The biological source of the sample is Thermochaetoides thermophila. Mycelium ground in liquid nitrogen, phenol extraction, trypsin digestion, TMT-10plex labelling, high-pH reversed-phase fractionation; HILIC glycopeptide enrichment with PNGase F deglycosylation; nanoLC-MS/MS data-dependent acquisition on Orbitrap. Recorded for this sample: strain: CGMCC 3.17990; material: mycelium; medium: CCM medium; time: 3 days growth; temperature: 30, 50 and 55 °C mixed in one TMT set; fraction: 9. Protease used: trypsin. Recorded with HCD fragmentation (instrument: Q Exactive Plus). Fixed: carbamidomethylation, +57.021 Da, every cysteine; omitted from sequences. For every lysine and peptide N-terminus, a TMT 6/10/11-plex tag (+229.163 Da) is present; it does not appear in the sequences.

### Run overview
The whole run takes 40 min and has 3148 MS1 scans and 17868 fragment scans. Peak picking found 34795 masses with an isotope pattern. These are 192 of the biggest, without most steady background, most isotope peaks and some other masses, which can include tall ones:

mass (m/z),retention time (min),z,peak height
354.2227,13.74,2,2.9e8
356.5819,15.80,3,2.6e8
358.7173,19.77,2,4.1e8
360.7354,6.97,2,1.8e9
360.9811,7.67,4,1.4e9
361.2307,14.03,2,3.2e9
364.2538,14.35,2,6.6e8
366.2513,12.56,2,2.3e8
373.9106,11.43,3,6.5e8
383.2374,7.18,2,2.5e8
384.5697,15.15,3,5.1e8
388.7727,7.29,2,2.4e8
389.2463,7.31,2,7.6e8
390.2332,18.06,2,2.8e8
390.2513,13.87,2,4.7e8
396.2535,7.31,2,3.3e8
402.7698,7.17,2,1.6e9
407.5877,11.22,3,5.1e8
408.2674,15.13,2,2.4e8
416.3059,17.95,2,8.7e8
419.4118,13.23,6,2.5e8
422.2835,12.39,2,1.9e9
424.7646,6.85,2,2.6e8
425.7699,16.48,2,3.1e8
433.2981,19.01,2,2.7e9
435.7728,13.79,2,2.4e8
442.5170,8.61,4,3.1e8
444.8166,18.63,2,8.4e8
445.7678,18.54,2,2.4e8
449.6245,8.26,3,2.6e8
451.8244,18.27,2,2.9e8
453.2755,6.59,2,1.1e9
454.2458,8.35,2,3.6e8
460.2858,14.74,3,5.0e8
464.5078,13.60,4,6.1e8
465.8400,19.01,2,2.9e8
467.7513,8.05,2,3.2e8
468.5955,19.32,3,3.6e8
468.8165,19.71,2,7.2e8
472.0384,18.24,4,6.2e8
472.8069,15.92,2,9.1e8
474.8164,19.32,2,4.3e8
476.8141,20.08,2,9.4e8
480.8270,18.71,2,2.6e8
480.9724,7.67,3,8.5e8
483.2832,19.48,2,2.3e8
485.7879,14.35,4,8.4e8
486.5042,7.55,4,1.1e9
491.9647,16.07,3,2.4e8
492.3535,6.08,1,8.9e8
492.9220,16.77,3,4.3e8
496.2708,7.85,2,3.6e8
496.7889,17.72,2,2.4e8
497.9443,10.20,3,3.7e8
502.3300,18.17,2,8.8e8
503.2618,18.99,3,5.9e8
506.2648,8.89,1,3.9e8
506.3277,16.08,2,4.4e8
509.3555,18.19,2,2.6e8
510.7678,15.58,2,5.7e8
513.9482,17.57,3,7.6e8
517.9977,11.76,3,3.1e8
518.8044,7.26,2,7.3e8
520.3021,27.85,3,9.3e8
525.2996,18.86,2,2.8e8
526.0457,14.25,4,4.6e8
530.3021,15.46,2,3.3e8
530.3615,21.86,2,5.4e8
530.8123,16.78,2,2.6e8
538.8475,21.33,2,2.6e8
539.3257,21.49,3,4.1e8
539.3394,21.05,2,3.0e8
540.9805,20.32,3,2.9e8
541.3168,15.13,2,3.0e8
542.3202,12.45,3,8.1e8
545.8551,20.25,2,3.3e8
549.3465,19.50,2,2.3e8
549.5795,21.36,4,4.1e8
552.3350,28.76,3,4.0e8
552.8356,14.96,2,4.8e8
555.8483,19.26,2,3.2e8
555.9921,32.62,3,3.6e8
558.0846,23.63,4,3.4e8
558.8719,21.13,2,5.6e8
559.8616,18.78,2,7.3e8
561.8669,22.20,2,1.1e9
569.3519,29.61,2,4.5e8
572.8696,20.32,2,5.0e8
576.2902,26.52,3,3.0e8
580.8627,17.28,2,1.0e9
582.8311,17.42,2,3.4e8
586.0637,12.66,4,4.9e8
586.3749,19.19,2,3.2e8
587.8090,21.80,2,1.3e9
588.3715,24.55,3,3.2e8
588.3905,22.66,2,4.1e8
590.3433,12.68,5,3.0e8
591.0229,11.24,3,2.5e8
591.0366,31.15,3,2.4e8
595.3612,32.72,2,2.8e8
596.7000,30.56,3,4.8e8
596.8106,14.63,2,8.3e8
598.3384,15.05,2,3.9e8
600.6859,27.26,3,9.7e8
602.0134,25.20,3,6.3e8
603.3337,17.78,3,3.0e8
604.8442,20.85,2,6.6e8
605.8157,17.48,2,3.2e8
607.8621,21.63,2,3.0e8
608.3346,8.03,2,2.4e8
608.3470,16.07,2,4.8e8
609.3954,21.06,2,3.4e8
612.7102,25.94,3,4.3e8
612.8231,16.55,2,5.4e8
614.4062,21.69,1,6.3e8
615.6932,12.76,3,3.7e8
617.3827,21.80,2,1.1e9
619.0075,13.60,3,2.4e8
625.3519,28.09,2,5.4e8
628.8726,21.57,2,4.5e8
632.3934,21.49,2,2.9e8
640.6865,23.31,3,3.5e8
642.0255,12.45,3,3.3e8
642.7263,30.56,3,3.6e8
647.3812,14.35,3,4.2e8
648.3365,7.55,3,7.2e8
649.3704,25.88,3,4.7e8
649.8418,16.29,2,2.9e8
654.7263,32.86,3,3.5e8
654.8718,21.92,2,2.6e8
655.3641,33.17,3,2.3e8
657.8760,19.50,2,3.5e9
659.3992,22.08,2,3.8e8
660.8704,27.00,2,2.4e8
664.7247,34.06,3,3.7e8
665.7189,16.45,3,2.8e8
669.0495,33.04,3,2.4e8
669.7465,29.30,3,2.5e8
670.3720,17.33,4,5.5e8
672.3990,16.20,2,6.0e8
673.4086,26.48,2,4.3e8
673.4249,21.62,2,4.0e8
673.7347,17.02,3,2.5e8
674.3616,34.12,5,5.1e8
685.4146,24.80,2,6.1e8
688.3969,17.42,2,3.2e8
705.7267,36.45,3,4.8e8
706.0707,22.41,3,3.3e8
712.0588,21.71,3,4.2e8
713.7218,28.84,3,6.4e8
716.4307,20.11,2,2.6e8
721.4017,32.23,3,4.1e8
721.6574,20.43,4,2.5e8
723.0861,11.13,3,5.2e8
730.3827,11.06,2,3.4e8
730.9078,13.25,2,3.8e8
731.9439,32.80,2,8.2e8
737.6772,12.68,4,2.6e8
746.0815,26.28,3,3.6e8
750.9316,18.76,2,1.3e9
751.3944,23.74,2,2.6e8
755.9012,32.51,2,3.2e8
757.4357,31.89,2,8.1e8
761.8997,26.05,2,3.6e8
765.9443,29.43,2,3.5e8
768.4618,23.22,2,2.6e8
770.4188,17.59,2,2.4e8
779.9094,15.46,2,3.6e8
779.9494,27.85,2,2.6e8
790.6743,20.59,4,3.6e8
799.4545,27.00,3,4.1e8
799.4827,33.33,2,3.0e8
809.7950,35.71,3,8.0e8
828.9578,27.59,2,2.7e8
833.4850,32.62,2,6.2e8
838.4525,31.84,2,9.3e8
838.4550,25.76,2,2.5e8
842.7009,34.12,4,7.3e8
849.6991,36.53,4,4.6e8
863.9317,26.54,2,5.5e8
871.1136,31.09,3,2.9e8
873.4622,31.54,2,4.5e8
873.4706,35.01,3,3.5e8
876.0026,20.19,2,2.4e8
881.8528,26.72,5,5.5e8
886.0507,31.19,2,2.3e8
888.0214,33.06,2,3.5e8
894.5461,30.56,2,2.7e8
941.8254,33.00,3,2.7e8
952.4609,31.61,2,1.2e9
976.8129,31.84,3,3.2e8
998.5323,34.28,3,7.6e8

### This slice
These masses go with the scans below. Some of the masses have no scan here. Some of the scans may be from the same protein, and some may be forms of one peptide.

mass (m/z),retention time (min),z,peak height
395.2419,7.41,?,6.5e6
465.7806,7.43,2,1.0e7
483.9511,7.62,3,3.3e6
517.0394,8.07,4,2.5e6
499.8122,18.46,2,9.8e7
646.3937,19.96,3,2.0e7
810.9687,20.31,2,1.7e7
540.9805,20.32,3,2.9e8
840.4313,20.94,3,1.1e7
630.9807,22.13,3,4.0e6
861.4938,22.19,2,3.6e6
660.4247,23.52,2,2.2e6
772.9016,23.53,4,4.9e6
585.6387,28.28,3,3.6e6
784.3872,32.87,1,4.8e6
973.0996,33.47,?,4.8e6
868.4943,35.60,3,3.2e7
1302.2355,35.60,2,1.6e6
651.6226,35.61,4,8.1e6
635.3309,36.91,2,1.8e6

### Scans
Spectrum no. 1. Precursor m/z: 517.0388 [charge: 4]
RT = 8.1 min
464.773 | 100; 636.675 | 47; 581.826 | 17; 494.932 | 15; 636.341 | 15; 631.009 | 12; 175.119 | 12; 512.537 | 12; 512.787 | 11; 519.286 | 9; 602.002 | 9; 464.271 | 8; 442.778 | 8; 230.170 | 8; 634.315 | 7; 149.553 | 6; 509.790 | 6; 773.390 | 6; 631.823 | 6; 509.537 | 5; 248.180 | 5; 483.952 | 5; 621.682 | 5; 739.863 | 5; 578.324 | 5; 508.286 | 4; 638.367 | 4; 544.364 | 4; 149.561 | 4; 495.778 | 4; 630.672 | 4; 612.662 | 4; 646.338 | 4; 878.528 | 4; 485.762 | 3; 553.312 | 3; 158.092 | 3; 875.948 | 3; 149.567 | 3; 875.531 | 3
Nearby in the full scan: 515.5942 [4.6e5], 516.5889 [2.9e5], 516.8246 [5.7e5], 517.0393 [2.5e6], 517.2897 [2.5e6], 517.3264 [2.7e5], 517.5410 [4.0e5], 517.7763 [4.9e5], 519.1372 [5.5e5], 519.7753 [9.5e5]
Peak identities: 175.119 -> y1 +R | 519.286 -> y5 | 634.315 -> y6 +D | 631.823 -> y13++ | 739.863 -> y15++ +SE | 553.312 -> b7++ | 581.826 -> b8++ +G | 638.367 -> b9++ +I | 578.324 -> b13+++ | 602.002 -> b14+++ +A | 631.009 -> b15+++ +S | 158.092 -> y1-NH3 | 773.390 -> y7-NH3 | 512.537 -> precursor-H2O++++ | 512.787 -> precursor-NH3++++ | 230.170 -> intact tag
Suggested sequence: KSEAGSSGIRDSVASR
Conf.: high, 99%

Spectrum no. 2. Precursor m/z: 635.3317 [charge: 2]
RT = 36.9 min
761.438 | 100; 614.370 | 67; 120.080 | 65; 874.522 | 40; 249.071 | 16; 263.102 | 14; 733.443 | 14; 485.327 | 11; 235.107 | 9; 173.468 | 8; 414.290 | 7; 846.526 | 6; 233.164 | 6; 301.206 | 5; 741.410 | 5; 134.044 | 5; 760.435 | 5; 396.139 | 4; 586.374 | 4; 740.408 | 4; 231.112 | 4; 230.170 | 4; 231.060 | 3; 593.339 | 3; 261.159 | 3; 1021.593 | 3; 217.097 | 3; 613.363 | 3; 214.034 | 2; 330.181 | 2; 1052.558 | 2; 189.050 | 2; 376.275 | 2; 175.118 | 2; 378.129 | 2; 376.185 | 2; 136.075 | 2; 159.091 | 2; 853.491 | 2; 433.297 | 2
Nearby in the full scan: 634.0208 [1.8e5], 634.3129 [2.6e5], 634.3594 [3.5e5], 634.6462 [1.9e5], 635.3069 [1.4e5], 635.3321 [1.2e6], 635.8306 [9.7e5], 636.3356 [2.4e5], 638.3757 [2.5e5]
Peak identities: 134.044 -> y1 +D | 249.071 -> y2 +D | 396.139 -> y3 +F | 301.206 -> b1 +A | 414.290 -> b2 +L | 485.327 -> b3 +A | 614.370 -> b4 +E | 761.438 -> b5 +F | 874.522 -> b6 +L | 1021.593 -> b7 +F | 231.060 -> y2-H2O | 378.129 -> y3-H2O | 586.374 -> a4 | 733.443 -> a5 | 846.526 -> a6 | 233.164 -> internal-FL-CO | 235.107 -> internal-FD-CO | 261.159 -> internal-FL | 263.102 -> internal-FD | 376.185 -> internal-LFD | 120.080 -> imm(F) | 230.170 -> intact tag
Suggested sequence: ALAEFLFDD
Conf.: high, 99%

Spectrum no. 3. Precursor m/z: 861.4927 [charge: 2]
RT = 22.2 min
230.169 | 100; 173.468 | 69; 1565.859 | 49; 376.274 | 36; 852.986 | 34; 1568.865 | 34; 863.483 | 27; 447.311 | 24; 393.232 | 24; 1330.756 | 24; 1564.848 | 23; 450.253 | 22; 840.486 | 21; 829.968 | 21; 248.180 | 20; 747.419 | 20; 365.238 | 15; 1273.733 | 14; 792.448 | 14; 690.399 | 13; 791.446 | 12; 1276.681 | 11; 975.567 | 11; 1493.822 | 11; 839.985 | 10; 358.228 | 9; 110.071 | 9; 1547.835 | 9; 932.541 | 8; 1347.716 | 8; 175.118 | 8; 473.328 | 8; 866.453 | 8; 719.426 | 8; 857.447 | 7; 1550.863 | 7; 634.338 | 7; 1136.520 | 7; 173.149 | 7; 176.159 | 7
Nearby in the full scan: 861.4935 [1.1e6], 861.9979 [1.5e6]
Peak identities: 376.274 -> y1 +K | 447.311 -> y2 +A | 690.399 -> y4 +NE | 791.446 -> y5 +T | 975.567 -> y7 +LA | 393.232 -> b1 +Y | 450.253 -> b2 +G | 634.338 -> b4 +PS | 747.419 -> b5 +L | 365.238 -> a1 | 719.426 -> a5 | 852.986 -> precursor-NH3++ | 230.169 -> intact tag
Suggested sequence: YGPSLLATNEAK
Conf.: high, 99%

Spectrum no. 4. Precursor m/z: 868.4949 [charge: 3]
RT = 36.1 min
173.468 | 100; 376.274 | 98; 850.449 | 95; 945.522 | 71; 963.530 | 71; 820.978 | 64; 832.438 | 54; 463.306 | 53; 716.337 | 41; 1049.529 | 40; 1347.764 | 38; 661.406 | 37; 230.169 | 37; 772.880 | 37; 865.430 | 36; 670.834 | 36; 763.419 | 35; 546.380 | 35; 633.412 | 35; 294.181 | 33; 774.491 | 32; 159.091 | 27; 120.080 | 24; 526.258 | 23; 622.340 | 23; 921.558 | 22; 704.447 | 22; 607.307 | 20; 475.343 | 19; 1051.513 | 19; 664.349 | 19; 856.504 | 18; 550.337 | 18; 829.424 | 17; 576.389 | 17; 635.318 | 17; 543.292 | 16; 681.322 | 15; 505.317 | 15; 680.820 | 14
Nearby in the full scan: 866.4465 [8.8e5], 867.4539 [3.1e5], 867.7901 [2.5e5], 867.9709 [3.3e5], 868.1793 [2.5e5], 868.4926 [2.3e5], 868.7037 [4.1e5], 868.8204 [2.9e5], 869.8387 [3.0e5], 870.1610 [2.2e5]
Peak identities: 376.274 -> y1 +K | 475.343 -> y2 +V | 546.380 -> y3 +A | 661.406 -> y4 +D | 774.491 -> y5 +L | 921.558 -> y6 +F | 1347.764 -> y10 | 820.978 -> y13++ +PPV | 664.349 -> b4 | 763.419 -> b5 +V | 850.449 -> b6 +S | 963.530 -> b7 +I | 832.438 -> b6-H2O | 945.522 -> b7-H2O | 294.181 -> internal-PPV | 607.307 -> internal-PPVPTD | 120.080 -> imm(F) | 230.169 -> intact tag
Suggested sequence: SAEFVSIPPVPTDLFLDAVK
Conf.: high, 99%

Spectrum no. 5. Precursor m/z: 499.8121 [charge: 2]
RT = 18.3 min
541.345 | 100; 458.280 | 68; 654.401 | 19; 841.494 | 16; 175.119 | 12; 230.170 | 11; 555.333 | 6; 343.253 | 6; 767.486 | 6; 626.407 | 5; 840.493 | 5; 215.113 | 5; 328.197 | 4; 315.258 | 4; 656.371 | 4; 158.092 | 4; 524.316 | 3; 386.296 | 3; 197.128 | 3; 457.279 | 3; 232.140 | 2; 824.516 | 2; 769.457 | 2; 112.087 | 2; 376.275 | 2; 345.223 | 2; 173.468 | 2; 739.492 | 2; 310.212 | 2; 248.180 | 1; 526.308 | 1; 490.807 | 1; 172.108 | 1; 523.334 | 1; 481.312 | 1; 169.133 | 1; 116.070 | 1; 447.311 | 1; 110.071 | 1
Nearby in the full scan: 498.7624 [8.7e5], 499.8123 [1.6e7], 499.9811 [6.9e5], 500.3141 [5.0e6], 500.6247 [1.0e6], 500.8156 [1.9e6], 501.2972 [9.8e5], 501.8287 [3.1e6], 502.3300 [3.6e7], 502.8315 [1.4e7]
Peak identities: 175.119 -> y1 +R | 232.140 -> y2 +G | 345.223 -> y3 +I | 541.345 -> y5 +PV | 656.371 -> y6 +D | 343.253 -> b1 +I | 458.280 -> b2 +D | 555.333 -> b3 +P | 654.401 -> b4 +V | 767.486 -> b5 +I | 158.092 -> y1-NH3 | 215.113 -> y2-NH3 | 328.197 -> y3-NH3 | 524.316 -> y5-NH3 | 315.258 -> a1 | 626.407 -> a4 | 739.492 -> a5 | 490.807 -> precursor-H2O++ | 169.133 -> internal-PV-CO | 197.128 -> internal-PV | 310.212 -> internal-PVI | 112.087 -> imm(R-NH3) | 230.170 -> intact tag
Suggested sequence: IDPVIGR
Conf.: low, 50%
Runners-up: LDPVIGR (low, 50%)
These differ only by I and L, which have the same mass.

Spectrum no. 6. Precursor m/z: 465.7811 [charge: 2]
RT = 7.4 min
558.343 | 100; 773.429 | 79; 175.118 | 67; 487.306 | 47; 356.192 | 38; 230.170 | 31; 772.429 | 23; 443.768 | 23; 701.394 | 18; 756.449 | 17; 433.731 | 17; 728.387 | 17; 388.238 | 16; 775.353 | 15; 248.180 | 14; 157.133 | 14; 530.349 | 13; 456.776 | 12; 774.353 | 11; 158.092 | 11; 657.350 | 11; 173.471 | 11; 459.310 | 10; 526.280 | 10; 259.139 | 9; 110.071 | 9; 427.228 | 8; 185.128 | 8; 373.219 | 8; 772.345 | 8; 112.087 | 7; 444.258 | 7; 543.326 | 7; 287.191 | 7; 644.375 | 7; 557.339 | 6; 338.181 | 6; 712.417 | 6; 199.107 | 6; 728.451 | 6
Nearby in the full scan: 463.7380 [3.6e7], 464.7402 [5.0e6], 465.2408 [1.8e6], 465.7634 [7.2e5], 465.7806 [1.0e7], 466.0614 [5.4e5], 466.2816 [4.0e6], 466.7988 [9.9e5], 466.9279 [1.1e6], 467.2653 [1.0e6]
Peak identities: 175.118 -> y1 +R | 373.219 -> y3 +PT | 444.258 -> y4 +A | 543.326 -> y5 +V | 644.375 -> y6 +T | 287.191 -> b1 +G | 388.238 -> b2 +T | 487.306 -> b3 +V | 558.343 -> b4 +A | 756.449 -> b6 +PT | 158.092 -> y1-NH3 | 259.139 -> y2-NH3 | 356.192 -> y3-NH3 | 427.228 -> y4-NH3 | 459.310 -> a3 | 530.349 -> a4 | 728.451 -> a6 | 456.776 -> precursor-H2O++ | 199.107 -> internal-PT | 112.087 -> imm(R-NH3) | 230.170 -> intact tag
Suggested sequence: GTVAPTR
Conf.: fairly high, 95%

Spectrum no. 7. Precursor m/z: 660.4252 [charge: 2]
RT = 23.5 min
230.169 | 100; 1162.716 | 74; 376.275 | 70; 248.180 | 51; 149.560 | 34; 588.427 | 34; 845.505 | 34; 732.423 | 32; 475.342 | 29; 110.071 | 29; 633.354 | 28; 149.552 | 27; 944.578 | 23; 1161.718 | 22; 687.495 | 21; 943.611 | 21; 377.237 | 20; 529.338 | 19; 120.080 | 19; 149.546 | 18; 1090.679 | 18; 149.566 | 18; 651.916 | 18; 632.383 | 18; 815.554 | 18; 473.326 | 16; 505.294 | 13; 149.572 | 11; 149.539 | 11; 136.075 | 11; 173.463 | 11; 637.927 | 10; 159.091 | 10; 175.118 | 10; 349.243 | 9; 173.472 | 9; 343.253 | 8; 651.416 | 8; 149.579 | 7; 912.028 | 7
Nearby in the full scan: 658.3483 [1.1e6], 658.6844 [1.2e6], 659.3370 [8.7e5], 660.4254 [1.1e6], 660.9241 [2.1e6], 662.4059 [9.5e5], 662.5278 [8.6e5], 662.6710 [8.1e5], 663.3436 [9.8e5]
Peak identities: 376.275 -> y1 +K | 475.342 -> y2 +V | 588.427 -> y3 +L | 687.495 -> y4 +V | 815.554 -> y5 +Q | 943.611 -> y6 +Q | 377.237 -> b1 +F | 505.294 -> b2 +Q | 633.354 -> b3 +Q | 732.423 -> b4 +V | 845.505 -> b5 +L | 944.578 -> b6 +V | 349.243 -> a1 | 651.416 -> precursor-H2O++ | 651.916 -> precursor-NH3++ | 120.080 -> imm(F) | 230.169 -> intact tag
Suggested sequence: FQQVLVK
Conf.: high, 99%

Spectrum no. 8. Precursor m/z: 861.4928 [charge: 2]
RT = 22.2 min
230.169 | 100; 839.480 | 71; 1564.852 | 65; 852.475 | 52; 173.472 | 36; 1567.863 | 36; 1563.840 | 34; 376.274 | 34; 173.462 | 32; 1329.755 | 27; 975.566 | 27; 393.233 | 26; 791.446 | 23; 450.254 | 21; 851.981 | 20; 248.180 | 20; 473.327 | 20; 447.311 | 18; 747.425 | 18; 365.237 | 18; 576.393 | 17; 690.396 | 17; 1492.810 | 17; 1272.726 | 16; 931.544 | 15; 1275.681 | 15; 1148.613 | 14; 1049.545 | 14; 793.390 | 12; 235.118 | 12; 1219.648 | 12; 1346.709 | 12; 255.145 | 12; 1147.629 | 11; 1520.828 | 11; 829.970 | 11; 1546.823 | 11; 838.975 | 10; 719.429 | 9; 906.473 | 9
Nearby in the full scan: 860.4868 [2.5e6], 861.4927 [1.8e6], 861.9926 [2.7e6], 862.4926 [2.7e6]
The same precursor as scan 3 and at about the same time. Shared peaks include that scan's b1, b2, b5, y1, y2, y4, y5 and y7.
Peak identities: 376.274 -> y1 +K | 447.311 -> y2 +A | 690.396 -> y4 +NE | 791.446 -> y5 +T | 975.566 -> y7 +LA | 1272.726 -> y10 +PSL | 1329.755 -> y11 +G | 393.233 -> b1 +Y | 450.254 -> b2 +G | 747.425 -> b5 +PSL | 931.544 -> b7 +LA | 1275.681 -> b10 +TNE | 1346.709 -> b11 +A | 365.237 -> a1 | 719.429 -> a5 | 230.169 -> intact tag
Suggested sequence: YGPSLLATNEAK
Conf.: high, 99%

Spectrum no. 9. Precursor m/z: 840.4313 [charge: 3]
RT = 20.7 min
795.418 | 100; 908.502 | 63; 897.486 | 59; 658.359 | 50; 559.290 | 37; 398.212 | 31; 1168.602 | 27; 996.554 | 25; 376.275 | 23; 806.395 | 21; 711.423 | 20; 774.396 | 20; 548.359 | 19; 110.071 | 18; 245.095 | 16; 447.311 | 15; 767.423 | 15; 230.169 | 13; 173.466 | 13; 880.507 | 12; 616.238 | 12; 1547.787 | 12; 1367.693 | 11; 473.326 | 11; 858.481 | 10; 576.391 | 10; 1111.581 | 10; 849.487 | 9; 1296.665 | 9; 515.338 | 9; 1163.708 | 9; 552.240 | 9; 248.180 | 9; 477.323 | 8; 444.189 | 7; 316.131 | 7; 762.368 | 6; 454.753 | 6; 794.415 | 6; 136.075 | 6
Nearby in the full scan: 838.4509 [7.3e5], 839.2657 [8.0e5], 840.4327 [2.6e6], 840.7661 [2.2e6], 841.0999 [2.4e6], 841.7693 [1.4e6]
Peak identities: 376.275 -> y1 +K | 447.311 -> y2 +A | 548.359 -> y3 +T | 711.423 -> y4 +Y | 897.486 -> y6 +GE | 996.554 -> y7 +V | 1111.581 -> y8 +D | 1168.602 -> y9 +G | 1296.665 -> y10 +Q | 1367.693 -> y11 +A | 806.395 -> y13++ +PM[Oxidation] | 559.290 -> b3 +DVD | 658.359 -> b4 +V | 795.418 -> b5 +H | 398.212 -> b5++ | 908.502 -> b6 +I | 454.753 -> b6++ | 762.368 -> b12++ | 1547.787 -> y13-CH4SO | 774.396 -> y13-CH4SO++ | 767.423 -> a5 | 880.507 -> a6 | 245.095 -> internal-PM[Oxidation] | 316.131 -> internal-PM[Oxidation]A | 444.189 -> internal-PM[Oxidation]AQ | 616.238 -> internal-PM[Oxidation]AQGD | 110.071 -> imm(H) | 136.075 -> imm(Y) | 230.169 -> intact tag
Suggested sequence: DVDVHIPM[Oxidation]AQGDVGEYTAK
Conf.: high, 99%

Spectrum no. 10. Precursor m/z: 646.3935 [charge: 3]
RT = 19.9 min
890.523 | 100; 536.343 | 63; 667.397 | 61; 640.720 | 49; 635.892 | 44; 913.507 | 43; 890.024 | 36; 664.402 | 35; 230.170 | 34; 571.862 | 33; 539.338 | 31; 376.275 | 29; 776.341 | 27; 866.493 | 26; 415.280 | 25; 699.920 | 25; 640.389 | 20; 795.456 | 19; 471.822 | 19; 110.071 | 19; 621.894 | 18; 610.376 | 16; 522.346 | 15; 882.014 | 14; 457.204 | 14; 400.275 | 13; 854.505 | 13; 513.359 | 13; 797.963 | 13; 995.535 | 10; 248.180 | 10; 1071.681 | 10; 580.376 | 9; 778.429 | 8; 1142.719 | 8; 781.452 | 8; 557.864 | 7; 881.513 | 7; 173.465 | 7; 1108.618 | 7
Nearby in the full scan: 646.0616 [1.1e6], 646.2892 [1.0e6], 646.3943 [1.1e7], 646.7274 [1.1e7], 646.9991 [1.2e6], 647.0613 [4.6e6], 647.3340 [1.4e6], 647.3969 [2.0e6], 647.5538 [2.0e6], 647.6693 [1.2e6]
Peak identities: 376.275 -> y1 +K | 539.338 -> y2 +Y | 610.376 -> y3 +A | 667.397 -> y4 +G | 795.456 -> y5 +Q | 866.493 -> y6 +A | 995.535 -> y7 +E | 1108.618 -> y8 +L | 797.963 -> y10++ +KE | 415.280 -> b3++ +LKE | 471.822 -> b4++ +L | 1071.681 -> b5 +E | 536.343 -> b5++ | 1142.719 -> b6 +A | 571.862 -> b6++ | 635.892 -> b7++ +Q | 664.402 -> b8++ +G | 699.920 -> b9++ +A | 781.452 -> b10++ +Y | 778.429 -> y5-NH3 | 640.389 -> precursor-H2O+++ | 640.720 -> precursor-NH3+++ | 230.170 -> intact tag
Suggested sequence: LKELEAQGAYK
Conf.: high, 99%

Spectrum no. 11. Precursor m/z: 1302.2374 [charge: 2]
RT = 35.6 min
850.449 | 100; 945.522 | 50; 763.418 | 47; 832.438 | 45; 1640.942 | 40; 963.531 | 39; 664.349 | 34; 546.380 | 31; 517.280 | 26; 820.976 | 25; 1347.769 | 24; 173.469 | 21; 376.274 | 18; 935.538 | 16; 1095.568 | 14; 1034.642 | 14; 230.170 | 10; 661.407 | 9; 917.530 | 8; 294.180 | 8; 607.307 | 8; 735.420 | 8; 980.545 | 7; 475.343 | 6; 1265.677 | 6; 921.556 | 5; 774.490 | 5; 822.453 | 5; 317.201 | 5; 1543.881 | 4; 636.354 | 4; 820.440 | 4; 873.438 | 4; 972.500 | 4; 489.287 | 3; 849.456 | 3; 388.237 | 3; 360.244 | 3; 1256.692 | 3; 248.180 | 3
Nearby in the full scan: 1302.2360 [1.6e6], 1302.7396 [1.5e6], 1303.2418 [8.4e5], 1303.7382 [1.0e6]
Same neutral mass as scan 4, in a different charge state. Shared peaks include scan 4's y1, y2, y3, y4, y5, y6, y10 and y13++.
Peak identities: 376.274 -> y1 +K | 475.343 -> y2 +V | 546.380 -> y3 +A | 661.407 -> y4 +D | 774.490 -> y5 +L | 921.556 -> y6 +F | 1034.642 -> y7 +L | 1347.769 -> y10 +PTD | 1543.881 -> y12 +PV | 1640.942 -> y13 +P | 820.976 -> y13++ | 317.201 -> b1 +S | 388.237 -> b2 +A | 517.280 -> b3 +E | 664.349 -> b4 +F | 763.418 -> b5 +V | 850.449 -> b6 +S | 963.531 -> b7 +I | 832.438 -> b6-H2O | 945.522 -> b7-H2O | 360.244 -> a2 | 489.287 -> a3 | 636.354 -> a4 | 735.420 -> a5 | 822.453 -> a6 | 935.538 -> a7 | 294.180 -> internal-PPV | 607.307 -> internal-PPVPTD | 230.170 -> intact tag
Suggested sequence: SAEFVSIPPVPTDLFLDAVK
Conf.: high, 99%

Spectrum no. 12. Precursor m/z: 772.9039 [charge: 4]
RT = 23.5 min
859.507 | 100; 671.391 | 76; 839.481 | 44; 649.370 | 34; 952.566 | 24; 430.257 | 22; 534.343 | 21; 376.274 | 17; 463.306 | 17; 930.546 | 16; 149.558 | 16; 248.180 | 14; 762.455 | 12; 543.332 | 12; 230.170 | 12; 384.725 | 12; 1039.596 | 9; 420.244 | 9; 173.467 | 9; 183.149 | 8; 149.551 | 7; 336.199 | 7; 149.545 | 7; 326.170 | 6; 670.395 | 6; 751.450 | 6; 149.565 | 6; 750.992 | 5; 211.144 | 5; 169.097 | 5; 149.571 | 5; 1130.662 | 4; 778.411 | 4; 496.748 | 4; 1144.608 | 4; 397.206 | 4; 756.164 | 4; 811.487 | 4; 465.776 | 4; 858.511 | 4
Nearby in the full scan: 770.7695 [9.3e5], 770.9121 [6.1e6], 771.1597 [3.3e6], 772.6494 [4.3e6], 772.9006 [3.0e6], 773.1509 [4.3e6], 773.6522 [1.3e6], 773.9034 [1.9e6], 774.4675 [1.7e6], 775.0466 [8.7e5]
Peak identities: 376.274 -> y1 +K | 463.306 -> y2 +S | 534.343 -> y3 +A | 649.370 -> y4 +D | 762.455 -> y5 +L | 859.507 -> y6 +P | 430.257 -> y6++ | 930.546 -> y7 +A | 465.776 -> y7++ | 1130.662 -> y9 +SL | 543.332 -> b3 +IAE | 671.391 -> b4 +Q | 839.481 -> b6 +PA | 952.566 -> b7 +L | 1039.596 -> b8 +S | 811.487 -> a6 | 169.097 -> internal-PA | 183.149 -> internal-PL-CO | 211.144 -> internal-PL | 326.170 -> internal-PLD | 397.206 -> internal-APLD | 230.170 -> intact tag
Suggested sequence: IAEQPALSNGSAN[Deamidated]GTGNGSSLAPLDASK as its M+2 isotope
Conf.: very low, 30%
Runners-up: IAEQPALSNGSANGTGN[Deamidated]GSSLAPLDASK as its M+2 isotope (very low, 30%); IAEQPALSN[Deamidated]GSANGTGNGSSLAPLDASK as its M+2 isotope (very low, 25%)

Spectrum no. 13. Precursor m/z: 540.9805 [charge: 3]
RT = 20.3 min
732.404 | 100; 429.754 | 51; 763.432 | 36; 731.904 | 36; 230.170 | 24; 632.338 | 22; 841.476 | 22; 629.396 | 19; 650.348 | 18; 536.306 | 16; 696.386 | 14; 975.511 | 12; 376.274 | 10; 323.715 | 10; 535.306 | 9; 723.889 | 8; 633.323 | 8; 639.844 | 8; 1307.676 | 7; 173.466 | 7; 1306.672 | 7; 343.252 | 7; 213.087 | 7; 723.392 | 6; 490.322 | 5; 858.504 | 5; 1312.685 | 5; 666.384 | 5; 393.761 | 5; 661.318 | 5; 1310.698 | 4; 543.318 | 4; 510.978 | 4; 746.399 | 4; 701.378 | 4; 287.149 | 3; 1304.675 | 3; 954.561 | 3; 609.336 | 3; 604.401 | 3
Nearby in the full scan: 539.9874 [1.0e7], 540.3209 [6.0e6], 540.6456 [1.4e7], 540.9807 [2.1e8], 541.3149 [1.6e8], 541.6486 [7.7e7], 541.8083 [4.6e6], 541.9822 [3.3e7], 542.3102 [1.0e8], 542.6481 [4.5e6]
Peak identities: 376.274 -> y1 +K | 536.306 -> y2 +C | 650.348 -> y3 +N | 763.432 -> y4 +L | 975.511 -> y6 +PD | 639.844 -> y8++ +FR | 343.252 -> b1 +L | 490.322 -> b2 +F | 323.715 -> b3++ +R | 858.504 -> b5 +PD | 429.754 -> b5++ | 543.318 -> b7++ +LN | 632.338 -> y3-H2O | 633.323 -> y3-NH3 | 746.399 -> y4-NH3 | 629.396 -> b3-NH3 | 841.476 -> b5-NH3 | 954.561 -> b6-NH3 | 535.306 -> precursor-NH3+++ | 213.087 -> internal-PD | 230.170 -> intact tag
Suggested sequence: LFRPDLNCK
Conf.: high, 99%

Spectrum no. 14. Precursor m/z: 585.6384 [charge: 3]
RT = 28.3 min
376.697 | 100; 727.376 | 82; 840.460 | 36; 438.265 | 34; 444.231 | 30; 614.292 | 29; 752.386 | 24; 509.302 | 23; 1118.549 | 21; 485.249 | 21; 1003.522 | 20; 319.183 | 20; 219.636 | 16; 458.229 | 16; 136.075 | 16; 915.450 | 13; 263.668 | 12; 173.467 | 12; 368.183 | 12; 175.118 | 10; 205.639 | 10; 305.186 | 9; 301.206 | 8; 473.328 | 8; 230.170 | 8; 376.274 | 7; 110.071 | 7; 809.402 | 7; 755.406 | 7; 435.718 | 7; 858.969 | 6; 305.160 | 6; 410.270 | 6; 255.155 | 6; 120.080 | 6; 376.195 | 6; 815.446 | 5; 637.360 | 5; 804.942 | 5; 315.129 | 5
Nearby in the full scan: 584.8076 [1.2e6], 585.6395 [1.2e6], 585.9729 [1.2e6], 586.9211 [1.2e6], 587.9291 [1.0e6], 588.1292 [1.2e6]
Peak identities: 175.118 -> y1 +R | 485.249 -> y3 +YF | 614.292 -> y4 +E | 727.376 -> y5 +L | 840.460 -> y6 +I | 1003.522 -> y7 +Y | 1118.549 -> y8 +D | 301.206 -> b1 +A | 438.265 -> b2 +H | 219.636 -> b2++ | 509.302 -> b3 +A | 255.155 -> b3++ | 637.360 -> b4 +Q | 319.183 -> b4++ | 752.386 -> b5 +D | 376.697 -> b5++ | 915.450 -> b6 +Y | 458.229 -> b6++ | 305.160 -> y2-NH3 | 368.183 -> b5-NH3++ | 410.270 -> a2 | 315.129 -> internal-AQD | 110.071 -> imm(H) | 120.080 -> imm(F) | 136.075 -> imm(Y) | 230.170 -> intact tag
Suggested sequence: AHAQDYILEYFR
Conf.: high, 99%

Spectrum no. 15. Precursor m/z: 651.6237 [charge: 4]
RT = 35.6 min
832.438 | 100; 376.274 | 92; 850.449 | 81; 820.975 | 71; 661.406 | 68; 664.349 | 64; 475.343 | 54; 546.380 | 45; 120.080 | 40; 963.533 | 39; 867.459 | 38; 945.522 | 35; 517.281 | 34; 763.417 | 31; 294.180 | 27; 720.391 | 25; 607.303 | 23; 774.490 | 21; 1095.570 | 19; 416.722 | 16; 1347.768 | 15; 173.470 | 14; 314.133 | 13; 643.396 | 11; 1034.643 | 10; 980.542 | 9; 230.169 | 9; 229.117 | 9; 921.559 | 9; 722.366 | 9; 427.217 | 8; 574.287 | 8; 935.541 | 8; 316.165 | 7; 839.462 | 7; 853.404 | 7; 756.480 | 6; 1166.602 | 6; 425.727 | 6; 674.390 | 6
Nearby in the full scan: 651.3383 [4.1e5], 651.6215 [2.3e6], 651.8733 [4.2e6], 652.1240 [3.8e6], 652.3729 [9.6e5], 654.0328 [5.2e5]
The same neutral mass as scan 4, in a different charge state. Shared peaks include that scan's y1, y2, y3, y4, y5, y6, y10 and y13++.
Peak identities: 376.274 -> y1 +K | 475.343 -> y2 +V | 546.380 -> y3 +A | 661.406 -> y4 +D | 774.490 -> y5 +L | 921.559 -> y6 +F | 1034.643 -> y7 +L | 1347.768 -> y10 +PTD | 674.390 -> y10++ | 820.975 -> y13++ +PPV | 517.281 -> b3 +SAE | 664.349 -> b4 +F | 763.417 -> b5 +V | 850.449 -> b6 +S | 963.533 -> b7 +I | 643.396 -> y4-H2O | 756.480 -> y5-H2O | 832.438 -> b6-H2O | 945.522 -> b7-H2O | 935.541 -> a7 | 229.117 -> internal-DL | 294.180 -> internal-PPV | 314.133 -> internal-PTD | 427.217 -> internal-PTDL | 574.287 -> internal-PTDLF | 607.303 -> internal-PPVPTD | 120.080 -> imm(F) | 230.169 -> intact tag
Suggested sequence: SAEFVSIPPVPTDLFLDAVK
Conf.: high, 99%

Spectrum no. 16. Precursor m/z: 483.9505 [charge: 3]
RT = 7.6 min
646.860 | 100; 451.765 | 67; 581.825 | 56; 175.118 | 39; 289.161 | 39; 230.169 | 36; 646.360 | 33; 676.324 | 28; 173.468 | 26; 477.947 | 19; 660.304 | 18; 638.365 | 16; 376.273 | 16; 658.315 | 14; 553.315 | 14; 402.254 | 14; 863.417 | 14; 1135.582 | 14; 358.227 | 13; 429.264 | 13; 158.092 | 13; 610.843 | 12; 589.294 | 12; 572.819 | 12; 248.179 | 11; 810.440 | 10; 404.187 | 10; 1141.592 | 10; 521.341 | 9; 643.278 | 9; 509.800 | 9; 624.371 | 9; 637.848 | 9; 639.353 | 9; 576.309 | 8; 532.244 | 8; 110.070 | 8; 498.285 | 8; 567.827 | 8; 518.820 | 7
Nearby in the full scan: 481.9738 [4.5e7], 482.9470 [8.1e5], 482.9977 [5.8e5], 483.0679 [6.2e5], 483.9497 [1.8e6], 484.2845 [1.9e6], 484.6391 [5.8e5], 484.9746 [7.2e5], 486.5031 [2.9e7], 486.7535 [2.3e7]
Relative to scan 1, the neutral mass is about 615.30 Da lighter. Shared peaks include scan 1's b7++, b8++, b9++ and y1.
Peak identities: 175.118 -> y1 +R | 576.309 -> y6 | 863.417 -> y9 +SEA | 402.254 -> b3++ +KSE | 509.800 -> b6++ +AGS | 553.315 -> b7++ +S | 581.825 -> b8++ +G | 638.365 -> b9++ +I | 158.092 -> y1-NH3 | 572.819 -> b8-H2O++ | 477.947 -> precursor-H2O+++ | 230.169 -> intact tag
Suggested sequence: KSEAGSSGIR
Conf.: high, 99%

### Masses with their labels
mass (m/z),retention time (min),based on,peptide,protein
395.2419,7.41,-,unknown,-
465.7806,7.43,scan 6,GTVAPTR,Oxidoreductase-like protein (G0S2C0)
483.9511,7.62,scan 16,KSEAGSSGIR,Dynein light chain (G0SCS3)
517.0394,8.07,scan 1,KSEAGSSGIRDSVASR,Dynein light chain (G0SCS3)
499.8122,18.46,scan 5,IDPVIGR (I or L uncertain),Putative heat shock protein (G0S4G4)
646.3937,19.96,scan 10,LKELEAQGAYK,Oxidoreductase-like protein (G0S2C0)
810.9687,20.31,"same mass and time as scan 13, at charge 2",LFRPDLNCK,Branched-chain-amino-acid aminotransferase (G0SE93)
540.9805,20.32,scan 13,LFRPDLNCK,Branched-chain-amino-acid aminotransferase (G0SE93)
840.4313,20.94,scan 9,DVDVHIPM[Oxidation]AQGDVGEYTAK,Branched-chain-amino-acid aminotransferase (G0SE93)
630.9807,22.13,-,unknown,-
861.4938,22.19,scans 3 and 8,YGPSLLATNEAK,Branched-chain-amino-acid aminotransferase (G0SE93)
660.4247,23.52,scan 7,FQQVLVK,Putative heat shock protein (G0S4G4)
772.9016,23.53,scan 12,IAEQPALSNGSAN[Deamidated]GTGNGSSLAPLDASK as its M+2 isotope (uncertain),Branched-chain-amino-acid aminotransferase (G0SE93)
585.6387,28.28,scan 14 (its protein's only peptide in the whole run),AHAQDYILEYFR,Uncharacterized protein (G0S3N7) (rests on one peptide)
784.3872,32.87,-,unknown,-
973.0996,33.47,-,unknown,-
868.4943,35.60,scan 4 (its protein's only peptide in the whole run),SAEFVSIPPVPTDLFLDAVK,Branched-chain amino acid aminotransferase-like protein (G0SC31) (rests on one peptide)
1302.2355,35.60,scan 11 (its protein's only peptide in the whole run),SAEFVSIPPVPTDLFLDAVK,Branched-chain amino acid aminotransferase-like protein (G0SC31) (rests on one peptide)
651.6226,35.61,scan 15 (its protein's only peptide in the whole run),SAEFVSIPPVPTDLFLDAVK,Branched-chain amino acid aminotransferase-like protein (G0SC31) (rests on one peptide)
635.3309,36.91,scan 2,ALAEFLFDD,Putative heat shock protein (G0S4G4)

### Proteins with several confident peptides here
- Scans 1 and 16: 2 peptides of Dynein light chain (CTHT_0058240, G0SCS3, Chaetomium thermophilum). These scans cover residues 7-22 of its 110 residues.
- Scans 2, 5 and 7: 3 peptides of Putative heat shock protein (CTHT_0022720, G0S4G4, Chaetomium thermophilum). These scans cover residues 194-200, 351-357 and 646-654 of its 926 residues.
- Scans 3, 8, 9, 12 and 13: 4 peptides of Branched-chain-amino-acid aminotransferase (CTHT_0062930, G0SE93, Chaetomium thermophilum). These scans cover residues 20-47, 131-139, 249-260 and 372-390 of its 415 residues.
- Scans 6 and 10: 2 peptides of Oxidoreductase-like protein (CTHT_0016700, G0S2C0, Chaetomium thermophilum). These scans cover residues 21-27 and 96-106 of its 118 residues.